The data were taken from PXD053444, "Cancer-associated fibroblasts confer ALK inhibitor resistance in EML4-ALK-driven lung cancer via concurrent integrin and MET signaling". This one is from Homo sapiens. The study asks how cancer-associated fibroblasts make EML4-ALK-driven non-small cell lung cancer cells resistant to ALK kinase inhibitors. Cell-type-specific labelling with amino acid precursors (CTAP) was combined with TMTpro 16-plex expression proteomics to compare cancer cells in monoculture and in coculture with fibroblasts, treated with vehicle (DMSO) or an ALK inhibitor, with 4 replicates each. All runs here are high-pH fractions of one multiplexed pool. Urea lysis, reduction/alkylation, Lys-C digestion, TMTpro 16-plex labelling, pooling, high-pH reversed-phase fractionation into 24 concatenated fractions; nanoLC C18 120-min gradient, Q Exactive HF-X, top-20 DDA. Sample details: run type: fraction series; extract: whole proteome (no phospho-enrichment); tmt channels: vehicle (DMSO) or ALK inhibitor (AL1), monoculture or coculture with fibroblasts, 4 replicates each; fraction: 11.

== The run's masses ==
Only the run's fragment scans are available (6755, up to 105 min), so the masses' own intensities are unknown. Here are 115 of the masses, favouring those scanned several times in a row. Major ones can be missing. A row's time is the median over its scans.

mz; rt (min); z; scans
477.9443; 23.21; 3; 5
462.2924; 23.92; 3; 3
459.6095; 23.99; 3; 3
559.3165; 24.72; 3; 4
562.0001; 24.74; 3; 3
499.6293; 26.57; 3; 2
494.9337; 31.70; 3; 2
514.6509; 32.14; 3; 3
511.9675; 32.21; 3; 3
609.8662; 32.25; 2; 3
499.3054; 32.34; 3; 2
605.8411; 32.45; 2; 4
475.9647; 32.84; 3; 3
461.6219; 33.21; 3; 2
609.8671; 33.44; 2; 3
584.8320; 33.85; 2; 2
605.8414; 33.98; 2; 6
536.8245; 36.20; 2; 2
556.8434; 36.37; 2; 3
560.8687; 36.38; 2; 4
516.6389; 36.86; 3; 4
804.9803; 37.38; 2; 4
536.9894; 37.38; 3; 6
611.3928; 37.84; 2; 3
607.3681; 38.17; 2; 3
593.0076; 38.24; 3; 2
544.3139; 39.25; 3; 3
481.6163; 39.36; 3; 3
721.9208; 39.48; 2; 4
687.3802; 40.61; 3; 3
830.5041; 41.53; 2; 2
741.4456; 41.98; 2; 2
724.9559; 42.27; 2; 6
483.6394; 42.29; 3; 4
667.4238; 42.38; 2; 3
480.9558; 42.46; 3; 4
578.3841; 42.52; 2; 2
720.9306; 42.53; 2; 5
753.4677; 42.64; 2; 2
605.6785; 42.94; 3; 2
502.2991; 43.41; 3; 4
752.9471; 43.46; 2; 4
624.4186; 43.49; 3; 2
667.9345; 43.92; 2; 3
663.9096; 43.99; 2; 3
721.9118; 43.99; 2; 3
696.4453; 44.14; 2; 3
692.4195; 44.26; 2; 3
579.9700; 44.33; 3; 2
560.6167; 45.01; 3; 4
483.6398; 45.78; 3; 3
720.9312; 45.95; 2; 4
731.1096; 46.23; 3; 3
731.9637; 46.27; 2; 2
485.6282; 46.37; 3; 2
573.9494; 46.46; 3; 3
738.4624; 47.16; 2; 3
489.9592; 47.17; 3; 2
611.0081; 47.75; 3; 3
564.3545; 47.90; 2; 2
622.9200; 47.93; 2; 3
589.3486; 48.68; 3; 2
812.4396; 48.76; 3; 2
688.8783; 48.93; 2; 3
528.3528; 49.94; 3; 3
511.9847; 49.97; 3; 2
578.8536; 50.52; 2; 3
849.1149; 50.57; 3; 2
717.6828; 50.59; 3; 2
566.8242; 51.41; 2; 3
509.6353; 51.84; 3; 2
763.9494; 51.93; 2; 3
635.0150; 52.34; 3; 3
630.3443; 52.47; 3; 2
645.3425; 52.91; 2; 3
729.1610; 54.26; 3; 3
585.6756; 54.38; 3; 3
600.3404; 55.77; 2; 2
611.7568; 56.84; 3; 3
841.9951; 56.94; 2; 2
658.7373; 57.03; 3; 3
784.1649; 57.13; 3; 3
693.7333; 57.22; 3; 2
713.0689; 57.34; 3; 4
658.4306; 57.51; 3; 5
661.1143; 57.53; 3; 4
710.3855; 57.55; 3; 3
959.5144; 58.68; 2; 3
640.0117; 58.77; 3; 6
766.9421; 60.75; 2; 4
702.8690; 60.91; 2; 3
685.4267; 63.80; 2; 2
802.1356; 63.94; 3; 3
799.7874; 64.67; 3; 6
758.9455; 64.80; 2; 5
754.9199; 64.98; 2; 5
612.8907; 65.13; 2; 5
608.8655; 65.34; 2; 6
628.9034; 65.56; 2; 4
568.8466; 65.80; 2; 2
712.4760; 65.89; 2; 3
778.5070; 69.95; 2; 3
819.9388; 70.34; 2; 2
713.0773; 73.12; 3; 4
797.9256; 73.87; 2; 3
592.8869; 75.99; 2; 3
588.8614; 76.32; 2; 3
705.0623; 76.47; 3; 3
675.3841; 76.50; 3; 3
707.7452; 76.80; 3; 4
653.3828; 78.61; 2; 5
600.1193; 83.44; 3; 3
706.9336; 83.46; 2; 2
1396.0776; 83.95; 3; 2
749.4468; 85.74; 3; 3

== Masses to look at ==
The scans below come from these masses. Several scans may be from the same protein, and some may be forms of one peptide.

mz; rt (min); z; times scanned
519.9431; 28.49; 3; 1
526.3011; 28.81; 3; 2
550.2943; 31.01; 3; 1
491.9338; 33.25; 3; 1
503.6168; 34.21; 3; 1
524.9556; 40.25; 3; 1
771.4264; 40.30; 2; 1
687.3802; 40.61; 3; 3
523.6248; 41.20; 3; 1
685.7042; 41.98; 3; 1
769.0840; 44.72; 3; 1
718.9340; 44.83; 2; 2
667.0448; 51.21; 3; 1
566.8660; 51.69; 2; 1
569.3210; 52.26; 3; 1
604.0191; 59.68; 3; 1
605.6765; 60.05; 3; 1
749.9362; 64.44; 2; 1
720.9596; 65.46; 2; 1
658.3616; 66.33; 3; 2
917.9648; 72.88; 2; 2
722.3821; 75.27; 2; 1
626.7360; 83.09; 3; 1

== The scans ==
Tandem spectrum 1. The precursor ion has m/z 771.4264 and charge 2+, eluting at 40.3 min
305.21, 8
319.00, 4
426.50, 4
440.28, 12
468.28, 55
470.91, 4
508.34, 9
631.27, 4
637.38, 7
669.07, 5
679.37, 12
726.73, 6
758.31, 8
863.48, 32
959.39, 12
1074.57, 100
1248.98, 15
Explained peaks: 508.34 y2 +GK(+304.21), 637.38 y3 +E, 863.48 y5 +PE, 1074.57 y7 +PN, 468.28 b1 +(+304.21)-Y, 679.37 b3 +PN, 440.28 a1, 305.21 whole tag
What it could be: {"(+304.21)-YPNPEEGK(+304.21)": "98%"}
From: Phosphopentomutase (PGM2, Q96G03)

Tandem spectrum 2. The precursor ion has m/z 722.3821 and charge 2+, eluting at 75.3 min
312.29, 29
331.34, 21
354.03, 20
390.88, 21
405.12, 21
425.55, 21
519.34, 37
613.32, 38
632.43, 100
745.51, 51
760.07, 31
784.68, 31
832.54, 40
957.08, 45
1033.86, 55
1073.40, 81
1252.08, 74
Explained peaks: 519.34 b2 +(+304.21)-TL, 632.43 b3 +L, 745.51 b4 +L, 832.54 b5 +S, 405.12 int(SSDD)
What it could be: {"(+304.21)-TLLLSSDDEF": "90%"}
From: Transmembrane protein 184B (TMEM184B, Q9Y519)

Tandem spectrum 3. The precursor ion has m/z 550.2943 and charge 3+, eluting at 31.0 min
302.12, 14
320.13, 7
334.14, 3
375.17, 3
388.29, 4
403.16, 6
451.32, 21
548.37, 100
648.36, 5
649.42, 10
Explained peaks: 451.32 y1 +K(+304.21), 548.37 y2 +P, 649.42 y3 +T
What it could be: {"(+304.21)-DWC(+57.02)FSTPK(+304.21)": "70%"}
From: Tudor domain-containing protein 5 (TDRD5, Q8NAT2), if the peptide is right

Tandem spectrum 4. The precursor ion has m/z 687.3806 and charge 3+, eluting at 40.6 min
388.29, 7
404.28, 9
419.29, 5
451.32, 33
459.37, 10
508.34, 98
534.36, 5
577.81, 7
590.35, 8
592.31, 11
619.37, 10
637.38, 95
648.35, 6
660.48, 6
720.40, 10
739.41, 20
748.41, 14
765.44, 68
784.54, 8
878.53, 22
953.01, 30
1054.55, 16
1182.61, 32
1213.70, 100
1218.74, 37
Explained peaks: 451.32 y1 +K(+304.21), 508.34 y2 +G, 637.38 y3 +E, 765.44 y4 +Q, 878.53 y5 +L, 1054.55 b6, 1182.61 b7 +Q, 648.35 b8++ +L, 619.37 y3-H2O, 748.41 y4-NH3, 720.40 b3-NH3
What it could be: {"(+304.21)-REFTESQLQEGK(+304.21)": "99%"}
From: Transgelin (TAGLN, Q01995)

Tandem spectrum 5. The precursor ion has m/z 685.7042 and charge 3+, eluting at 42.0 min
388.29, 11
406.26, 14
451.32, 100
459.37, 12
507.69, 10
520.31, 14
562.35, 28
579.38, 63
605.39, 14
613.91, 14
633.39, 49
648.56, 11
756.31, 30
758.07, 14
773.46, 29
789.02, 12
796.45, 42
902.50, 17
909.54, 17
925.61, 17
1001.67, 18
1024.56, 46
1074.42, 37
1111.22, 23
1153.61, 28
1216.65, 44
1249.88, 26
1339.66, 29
Explained peaks: 451.32 y1 +K(+304.21), 579.38 y2 +Q, 773.46 y4 +GH, 902.50 y5 +E, 406.26 b1 +(+304.21)-T, 520.31 b2 +N, 633.39 b3 +I, 796.45 b4 +Y, 909.54 b5 +L, 1024.56 b6 +D, 1153.61 b7 +E, 1339.66 b9 +EG, 562.35 y2-NH3, 605.39 a3
What it could be: {"(+304.21)-TNIYLDEEGHQK(+304.21)": "99%"}
From: Phosphatidylinositol 4-kinase alpha (PI4KA, P42356)

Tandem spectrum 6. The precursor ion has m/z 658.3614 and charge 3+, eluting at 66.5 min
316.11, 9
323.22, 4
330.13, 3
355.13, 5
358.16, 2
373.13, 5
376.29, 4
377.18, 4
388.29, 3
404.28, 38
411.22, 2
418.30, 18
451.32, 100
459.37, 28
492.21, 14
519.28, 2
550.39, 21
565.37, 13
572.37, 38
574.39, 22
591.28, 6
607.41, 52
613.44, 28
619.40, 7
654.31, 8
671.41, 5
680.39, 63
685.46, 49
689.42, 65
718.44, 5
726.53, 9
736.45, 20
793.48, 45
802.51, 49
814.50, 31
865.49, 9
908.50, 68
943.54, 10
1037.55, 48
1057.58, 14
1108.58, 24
Explained peaks: 451.32 y1 +K(+304.21), 550.39 y2 +V, 607.41 y3 +G, 736.45 y4 +E, 865.49 y5 +E, 418.30 b1 +(+304.21)-I, 565.37 b2 +F, 680.39 b3 +D, 793.48 b4 +I, 908.50 b5 +D, 1037.55 b6 +E, 1108.58 b7 +A, 718.44 y4-H2O, 316.11 int(DEA), 330.13 int(EAE), 358.16 int(IDE)
What it could be: {"(+304.21)-IFDIDEAEEGVK(+304.21)": "99%"}
From: Eukaryotic translation initiation factor 2 subunit 2 (EIF2S2, P20042)

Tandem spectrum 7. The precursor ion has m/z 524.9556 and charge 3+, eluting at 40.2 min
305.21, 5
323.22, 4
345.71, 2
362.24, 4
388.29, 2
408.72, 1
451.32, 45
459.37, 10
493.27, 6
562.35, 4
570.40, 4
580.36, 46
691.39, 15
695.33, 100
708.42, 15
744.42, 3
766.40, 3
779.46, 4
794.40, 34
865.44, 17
Explained peaks: 451.32 y1 +K(+304.21), 580.36 y2 +E, 708.42 y3 +Q, 779.46 y4 +A, 362.24 b1 +(+304.21)-G, 493.27 b2 +M, 695.33 b4 +SD, 794.40 b5 +V, 865.44 b6 +A, 562.35 y2-H2O, 691.39 y3-NH3, 345.71 y3-H2O++, 766.40 a5, 305.21 whole tag
What it could be: {"(+304.21)-GMSDVAQEK(+304.21)": "99%"}
From: Protein flightless-1 homolog (FLII, Q13045)

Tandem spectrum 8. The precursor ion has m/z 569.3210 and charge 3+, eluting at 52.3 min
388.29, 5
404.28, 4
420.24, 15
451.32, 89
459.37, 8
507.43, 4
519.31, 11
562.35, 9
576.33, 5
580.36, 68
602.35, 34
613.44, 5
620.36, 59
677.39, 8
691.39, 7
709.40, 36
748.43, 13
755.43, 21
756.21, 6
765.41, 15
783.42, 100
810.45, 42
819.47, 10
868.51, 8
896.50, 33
Explained peaks: 451.32 y1 +K(+304.21), 580.36 y2 +E, 709.40 y3 +E, 810.45 y4 +T, 420.24 b1 +(+304.21)-D, 519.31 b2 +V, 620.36 b3 +T, 783.42 b4 +Y, 896.50 b5 +L, 562.35 y2-H2O, 691.39 y3-H2O, 602.35 b3-H2O, 765.41 b4-H2O, 755.43 a4, 868.51 a5
What it could be: {"(+304.21)-DVTYLTEEK(+304.21)": "99%"}
From: Ubiquitin-protein ligase E3A (UBE3A, Q05086)

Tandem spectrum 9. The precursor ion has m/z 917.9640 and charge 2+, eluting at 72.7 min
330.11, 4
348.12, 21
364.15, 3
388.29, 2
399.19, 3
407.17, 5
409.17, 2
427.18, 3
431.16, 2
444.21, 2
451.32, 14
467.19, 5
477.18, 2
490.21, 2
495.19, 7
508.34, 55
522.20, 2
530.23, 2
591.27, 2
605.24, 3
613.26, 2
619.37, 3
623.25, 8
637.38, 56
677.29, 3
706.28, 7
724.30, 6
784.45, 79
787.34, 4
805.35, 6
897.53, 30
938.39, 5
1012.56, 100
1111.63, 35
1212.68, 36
Explained peaks: 451.32 y1 +K(+304.21), 508.34 y2 +G, 637.38 y3 +E, 784.45 y4 +F, 897.53 y5 +L, 1012.56 y6 +D, 1111.63 y7 +V, 1212.68 y8 +T, 348.12 b3 +TDM, 495.19 b4 +F, 623.25 b5 +Q, 724.30 b6 +T, 938.39 b8 +VD, 619.37 y3-H2O, 330.11 b3-H2O, 477.18 b4-H2O, 605.24 b5-H2O, 706.28 b6-H2O, 805.35 b7-H2O, 467.19 a4, 407.17 int(MFQ), 444.21 int(QTVD), 522.20 int(DMFQ)
What it could be: {"TDMFQTVDLFEGK(+304.21)": "99%"}
From: Transgelin (TAGLN, Q01995)

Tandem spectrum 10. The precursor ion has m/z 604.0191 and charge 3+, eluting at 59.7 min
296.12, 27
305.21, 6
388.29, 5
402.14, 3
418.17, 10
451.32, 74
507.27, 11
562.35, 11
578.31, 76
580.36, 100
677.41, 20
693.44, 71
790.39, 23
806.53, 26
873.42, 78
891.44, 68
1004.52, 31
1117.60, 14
Explained peaks: 451.32 y1 +K(+304.21), 580.36 y2 +E, 693.44 y3 +L, 806.53 y4 +L, 507.27 b2 +(+304.21)-SD, 578.31 b3 +A, 790.39 b5 +PD, 891.44 b6 +T, 1004.52 b7 +L, 1117.60 b8 +L, 562.35 y2-H2O, 873.42 b6-H2O, 305.21 whole tag
What it could be: {"(+304.21)-SDAPDTLLLEK(+304.21)": "99%"}
From: Geranylgeranyl transferase type-2 subunit beta (RABGGTB, P53611)

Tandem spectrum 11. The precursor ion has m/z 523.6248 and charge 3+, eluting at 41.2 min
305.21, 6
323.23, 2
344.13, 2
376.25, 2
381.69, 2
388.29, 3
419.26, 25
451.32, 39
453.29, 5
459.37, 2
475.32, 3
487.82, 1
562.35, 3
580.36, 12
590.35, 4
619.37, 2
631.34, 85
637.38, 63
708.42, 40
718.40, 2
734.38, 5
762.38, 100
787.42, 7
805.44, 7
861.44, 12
Explained peaks: 451.32 y1 +K(+304.21), 580.36 y2 +E, 637.38 y3 +G, 708.42 y4 +A, 419.26 b1 +(+304.21)-N, 631.34 b3 +PD, 762.38 b4 +M, 861.44 b5 +V, 562.35 y2-H2O, 619.37 y3-H2O, 734.38 a4, 344.13 int(PDM), 305.21 whole tag
What it could be: {"(+304.21)-NPDMVAGEK(+304.21)": "99%"}
From: Eukaryotic translation initiation factor 2 subunit 2 (EIF2S2, P20042)

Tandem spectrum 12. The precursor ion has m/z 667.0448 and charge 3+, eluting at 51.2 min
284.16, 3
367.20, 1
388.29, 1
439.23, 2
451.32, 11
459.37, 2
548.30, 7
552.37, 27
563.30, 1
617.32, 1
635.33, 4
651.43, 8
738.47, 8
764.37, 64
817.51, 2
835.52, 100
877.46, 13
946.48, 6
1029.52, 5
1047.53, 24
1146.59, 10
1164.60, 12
Explained peaks: 451.32 y1 +K(+304.21), 552.37 y2 +T, 651.43 y3 +V, 738.47 y4 +S, 835.52 y5 +P, 548.30 b3 +(+304.21)-GAD, 635.33 b4 +S, 764.37 b5 +E, 877.46 b6 +L, 1164.60 b9 +STV, 817.51 y5-H2O, 617.32 b4-H2O, 946.48 b7-H2O, 1047.53 b8-H2O, 1146.59 b9-H2O, 284.16 int(VPS)
What it could be: {"(+304.21)-GADSELSTVPSVTK(+304.21)": "99%"}
From: 28S rRNA (cytosine(4447)-C(5))-methyltransferase (NOP2, P46087)

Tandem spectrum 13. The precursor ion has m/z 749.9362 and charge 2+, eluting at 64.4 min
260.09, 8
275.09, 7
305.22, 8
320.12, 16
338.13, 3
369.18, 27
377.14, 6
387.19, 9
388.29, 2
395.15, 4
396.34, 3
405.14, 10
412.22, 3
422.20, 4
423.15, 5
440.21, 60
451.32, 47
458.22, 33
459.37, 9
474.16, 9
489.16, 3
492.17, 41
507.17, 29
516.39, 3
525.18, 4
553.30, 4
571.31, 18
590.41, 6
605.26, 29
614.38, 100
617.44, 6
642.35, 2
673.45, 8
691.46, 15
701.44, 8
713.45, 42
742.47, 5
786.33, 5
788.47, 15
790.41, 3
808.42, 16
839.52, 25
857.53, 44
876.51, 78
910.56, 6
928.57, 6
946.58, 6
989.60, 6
Explained peaks: none
What it could be: no peptide assigned

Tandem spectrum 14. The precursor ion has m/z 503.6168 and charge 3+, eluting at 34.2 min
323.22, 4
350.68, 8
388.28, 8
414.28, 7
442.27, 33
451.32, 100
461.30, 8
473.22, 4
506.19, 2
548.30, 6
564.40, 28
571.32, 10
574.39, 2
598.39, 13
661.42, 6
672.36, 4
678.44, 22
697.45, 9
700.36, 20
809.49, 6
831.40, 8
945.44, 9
Explained peaks: 451.32 y1 +K(+304.21), 564.40 y2 +I, 678.44 y3 +N, 809.49 y4 +M, 442.27 b1 +(+304.21)-H, 571.32 b2 +E, 700.36 b3 +E, 350.68 b3++, 831.40 b4 +M, 945.44 b5 +N, 473.22 b5++, 661.42 y3-NH3, 414.28 a1, 672.36 a3
What it could be: {"(+304.21)-HEEMNIK(+304.21)": "99%"}
From: UDP-glucose:glycoprotein glucosyltransferase 2 (UGGT2, Q9NYU1)

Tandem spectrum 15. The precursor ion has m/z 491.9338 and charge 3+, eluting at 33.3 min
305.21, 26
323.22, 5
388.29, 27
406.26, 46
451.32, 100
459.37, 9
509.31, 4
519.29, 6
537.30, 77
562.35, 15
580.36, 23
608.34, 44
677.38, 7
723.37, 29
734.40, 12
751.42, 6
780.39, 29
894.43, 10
Explained peaks: 451.32 y1 +K(+304.21), 580.36 y2 +E, 751.42 y4 +GN, 406.26 b1 +(+304.21)-T, 537.30 b2 +M, 608.34 b3 +A, 723.37 b4 +D, 780.39 b5 +G, 894.43 b6 +N, 562.35 y2-H2O, 677.38 y3-NH3, 734.40 y4-NH3, 519.29 b2-H2O, 509.31 a2, 305.21 whole tag
What it could be: {"(+304.21)-TMADGNEK(+304.21)": "99%"}
From: 14-3-3 protein eta (YWHAH, Q04917)

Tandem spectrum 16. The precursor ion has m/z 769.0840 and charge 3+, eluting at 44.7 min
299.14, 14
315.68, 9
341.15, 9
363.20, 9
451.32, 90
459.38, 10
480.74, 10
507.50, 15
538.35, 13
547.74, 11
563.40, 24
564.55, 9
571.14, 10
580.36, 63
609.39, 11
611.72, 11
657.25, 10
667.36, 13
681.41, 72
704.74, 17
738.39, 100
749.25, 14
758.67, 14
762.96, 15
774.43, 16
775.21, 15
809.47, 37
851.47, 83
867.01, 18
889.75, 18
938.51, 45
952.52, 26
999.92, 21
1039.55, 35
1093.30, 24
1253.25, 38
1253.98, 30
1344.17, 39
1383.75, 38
Explained peaks: 451.32 y1 +K(+304.21), 580.36 y2 +E, 681.41 y3 +T, 809.47 y4 +Q, 938.51 y5 +E, 1039.55 y6 +T, 667.36 b4, 738.39 b5 +A, 851.47 b6 +L, 952.52 b7 +T
What it could be: {"(+304.21)-SSSTALTTNVTEQTEK(+304.21)": "99%"}
From: Protein ELYS (AHCTF1, Q8WYP5)

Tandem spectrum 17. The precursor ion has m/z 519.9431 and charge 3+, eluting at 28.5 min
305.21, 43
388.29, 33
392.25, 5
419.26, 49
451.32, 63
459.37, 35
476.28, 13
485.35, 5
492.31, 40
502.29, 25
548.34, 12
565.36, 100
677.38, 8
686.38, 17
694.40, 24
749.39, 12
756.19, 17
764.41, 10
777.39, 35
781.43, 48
Explained peaks: 451.32 y1 +K(+304.21), 565.36 y2 +N, 694.40 y3 +E, 781.43 y4 +S, 419.26 b1 +(+304.21)-N, 777.39 b4 +TPC(+57.02), 548.34 y2-NH3, 677.38 y3-NH3, 764.41 y4-NH3, 502.29 b2-H2O, 492.31 a2, 749.39 a4, 305.21 whole tag
What it could be: {"(+304.21)-NTPC(+57.02)SENK(+304.21)": "99%"}
From: ATP-dependent DNA/RNA helicase DHX36 (DHX36, Q9H2U1)

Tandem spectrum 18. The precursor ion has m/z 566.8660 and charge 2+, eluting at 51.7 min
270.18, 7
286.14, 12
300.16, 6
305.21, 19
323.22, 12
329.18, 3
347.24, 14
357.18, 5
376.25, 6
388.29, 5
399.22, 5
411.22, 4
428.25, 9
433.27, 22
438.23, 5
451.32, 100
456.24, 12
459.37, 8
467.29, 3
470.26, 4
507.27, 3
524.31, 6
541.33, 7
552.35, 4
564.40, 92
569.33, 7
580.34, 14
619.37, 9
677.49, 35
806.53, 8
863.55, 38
Explained peaks: 451.32 y1 +K(+304.21), 564.40 y2 +I, 677.49 y3 +I, 806.53 y4 +E, 863.55 y5 +G, 270.18 b3 +GLV, 456.24 b5 +GE, 569.33 b6 +I, 438.23 b5-H2O, 428.25 a5, 541.33 a6, 286.14 int(VGE), 300.16 int(GEI), 399.22 int(LVGE), 305.21 whole tag
What it could be: {"GLVGEIIK(+304.21)": "99%"}
From: Nucleoside diphosphate kinase A (NME1, P15531) (or a close relative)

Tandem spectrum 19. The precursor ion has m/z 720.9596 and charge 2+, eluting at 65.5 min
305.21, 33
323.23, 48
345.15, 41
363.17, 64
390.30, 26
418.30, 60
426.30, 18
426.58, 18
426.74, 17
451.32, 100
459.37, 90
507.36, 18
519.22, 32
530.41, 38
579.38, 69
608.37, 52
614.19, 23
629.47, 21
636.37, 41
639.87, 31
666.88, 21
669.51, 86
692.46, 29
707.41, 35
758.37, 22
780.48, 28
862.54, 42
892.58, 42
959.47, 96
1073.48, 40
Explained peaks: 451.32 y1 +K(+304.21), 579.38 y2 +Q, 692.46 y3 +I, 892.58 y5 +SL, 418.30 b1 +(+304.21)-L, 636.37 b3 +MS, 862.54 b5 +LI, 390.30 a1, 608.37 a3, 305.21 whole tag
What it could be: {"(+304.21)-LMSLIQK(+304.21)": "99%"}
From: Xaa-Pro aminopeptidase 3 (XPNPEP3, Q9NQH7)

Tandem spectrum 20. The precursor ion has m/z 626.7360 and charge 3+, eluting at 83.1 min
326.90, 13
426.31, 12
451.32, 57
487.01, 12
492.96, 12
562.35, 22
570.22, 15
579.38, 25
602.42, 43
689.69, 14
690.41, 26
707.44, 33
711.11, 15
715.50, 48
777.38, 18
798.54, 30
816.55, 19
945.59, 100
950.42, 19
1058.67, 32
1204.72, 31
Explained peaks: 451.32 y1 +K(+304.21), 579.38 y2 +Q, 707.44 y3 +Q, 602.42 b3 +(+304.21)-LLA, 715.50 b4 +I, 816.55 b5 +T, 945.59 b6 +E, 1058.67 b7 +L, 562.35 y2-NH3, 690.41 y3-NH3, 798.54 b5-H2O
What it could be: {"(+304.21)-LLAITELLQQK(+304.21)": "99%"}
From: Ras GTPase-activating protein 1 (RASA1, P20936)

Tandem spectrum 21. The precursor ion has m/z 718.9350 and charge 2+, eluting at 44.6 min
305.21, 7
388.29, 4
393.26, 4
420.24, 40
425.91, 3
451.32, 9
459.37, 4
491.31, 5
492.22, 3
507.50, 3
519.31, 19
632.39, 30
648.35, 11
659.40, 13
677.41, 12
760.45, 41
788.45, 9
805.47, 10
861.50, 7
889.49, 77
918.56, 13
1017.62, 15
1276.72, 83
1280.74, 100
Explained peaks: 451.32 y1 +K(+304.21), 677.41 y3 +EP, 805.47 y4 +Q, 918.56 y5 +L, 1017.62 y6 +V, 420.24 b1 +(+304.21)-D, 519.31 b2 +V, 632.39 b3 +L, 760.45 b4 +Q, 889.49 b5 +E, 659.40 y3-H2O, 788.45 y4-NH3, 491.31 a2, 861.50 a5, 305.21 whole tag
What it could be: {"(+304.21)-DVLQEPK(+304.21)": "99%"}
From: Neprilysin (MME, P08473)

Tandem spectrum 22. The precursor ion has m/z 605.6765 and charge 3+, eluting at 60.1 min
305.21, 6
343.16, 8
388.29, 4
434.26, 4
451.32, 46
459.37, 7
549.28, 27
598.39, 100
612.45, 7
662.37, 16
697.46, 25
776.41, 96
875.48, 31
Explained peaks: 451.32 y1 +K(+304.21), 598.39 y2 +F, 697.46 y3 +V, 434.26 b1 +(+304.21)-E, 549.28 b2 +D, 662.37 b3 +L, 776.41 b4 +N, 875.48 b5 +V, 343.16 int(DLN), 305.21 whole tag
What it could be: {"(+304.21)-EDLNVNEVFK(+304.21)": "99%"}
From: Ras-related protein Rab-23 (RAB23, Q9ULC3)

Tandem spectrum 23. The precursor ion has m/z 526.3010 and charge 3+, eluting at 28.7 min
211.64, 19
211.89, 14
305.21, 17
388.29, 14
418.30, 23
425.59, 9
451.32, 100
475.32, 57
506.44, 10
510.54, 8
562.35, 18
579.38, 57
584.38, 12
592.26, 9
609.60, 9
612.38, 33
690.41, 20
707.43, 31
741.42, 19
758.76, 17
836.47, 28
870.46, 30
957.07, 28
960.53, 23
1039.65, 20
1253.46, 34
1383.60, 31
Explained peaks: 451.32 y1 +K(+304.21), 579.38 y2 +Q, 707.43 y3 +Q, 836.47 y4 +E, 418.30 b1 +(+304.21)-L, 475.32 b2 +G, 612.38 b3 +H, 741.42 b4 +E, 870.46 b5 +E, 562.35 y2-NH3, 690.41 y3-NH3, 584.38 a3, 305.21 whole tag
What it could be: {"(+304.21)-LGHEEQQK(+304.21)": "99%"}
From: Reticulocalbin-2 (RCN2, Q14257)

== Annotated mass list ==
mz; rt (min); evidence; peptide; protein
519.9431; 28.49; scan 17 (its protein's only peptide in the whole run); (+304.21)-NTPC(+57.02)SENK(+304.21); DHX36 (rests on one peptide)
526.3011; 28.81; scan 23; (+304.21)-LGHEEQQK(+304.21); RCN2
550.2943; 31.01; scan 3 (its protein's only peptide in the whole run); (+304.21)-DWC(+57.02)FSTPK(+304.21) (uncertain); TDRD5, if the peptide is right (rests on one peptide)
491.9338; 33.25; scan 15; (+304.21)-TMADGNEK(+304.21); YWHAH
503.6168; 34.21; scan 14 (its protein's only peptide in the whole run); (+304.21)-HEEMNIK(+304.21); UGGT2 (rests on one peptide)
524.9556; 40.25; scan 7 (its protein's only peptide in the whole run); (+304.21)-GMSDVAQEK(+304.21); FLII (rests on one peptide)
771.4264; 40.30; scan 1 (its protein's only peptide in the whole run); (+304.21)-YPNPEEGK(+304.21); PGM2 (rests on one peptide)
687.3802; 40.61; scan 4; (+304.21)-REFTESQLQEGK(+304.21); TAGLN
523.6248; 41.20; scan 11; (+304.21)-NPDMVAGEK(+304.21); EIF2S2
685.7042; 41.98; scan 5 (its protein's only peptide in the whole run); (+304.21)-TNIYLDEEGHQK(+304.21); PI4KA (rests on one peptide)
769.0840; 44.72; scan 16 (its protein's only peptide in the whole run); (+304.21)-SSSTALTTNVTEQTEK(+304.21); AHCTF1 (rests on one peptide)
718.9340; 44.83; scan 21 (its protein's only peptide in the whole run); (+304.21)-DVLQEPK(+304.21); MME (rests on one peptide)
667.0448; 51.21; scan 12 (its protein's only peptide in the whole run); (+304.21)-GADSELSTVPSVTK(+304.21); NOP2 (rests on one peptide)
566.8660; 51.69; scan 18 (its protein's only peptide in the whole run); GLVGEIIK(+304.21); NME1 (or a close relative) (rests on one peptide)
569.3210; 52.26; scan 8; (+304.21)-DVTYLTEEK(+304.21); UBE3A
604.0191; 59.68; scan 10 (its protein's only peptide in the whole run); (+304.21)-SDAPDTLLLEK(+304.21); RABGGTB (rests on one peptide)
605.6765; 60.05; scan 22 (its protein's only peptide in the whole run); (+304.21)-EDLNVNEVFK(+304.21); RAB23 (rests on one peptide)
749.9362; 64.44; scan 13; no label; -
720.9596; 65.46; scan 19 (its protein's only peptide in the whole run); (+304.21)-LMSLIQK(+304.21); XPNPEP3 (rests on one peptide)
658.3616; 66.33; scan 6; (+304.21)-IFDIDEAEEGVK(+304.21); EIF2S2
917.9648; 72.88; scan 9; TDMFQTVDLFEGK(+304.21); TAGLN
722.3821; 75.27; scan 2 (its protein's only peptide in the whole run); (+304.21)-TLLLSSDDEF; TMEM184B (rests on one peptide)
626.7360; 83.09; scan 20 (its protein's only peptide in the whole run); (+304.21)-LLAITELLQQK(+304.21); RASA1 (rests on one peptide)

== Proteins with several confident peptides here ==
- Scans 4 and 9: 2 peptides of Transgelin (TAGLN, Q01995). These scans cover residues 109-121 and 161-172 of its 201 residues.
- Scans 6 and 11: 2 peptides of Eukaryotic translation initiation factor 2 subunit 2 (EIF2S2, P20042). These scans cover residues 88-99 and 191-199 of its 333 residues.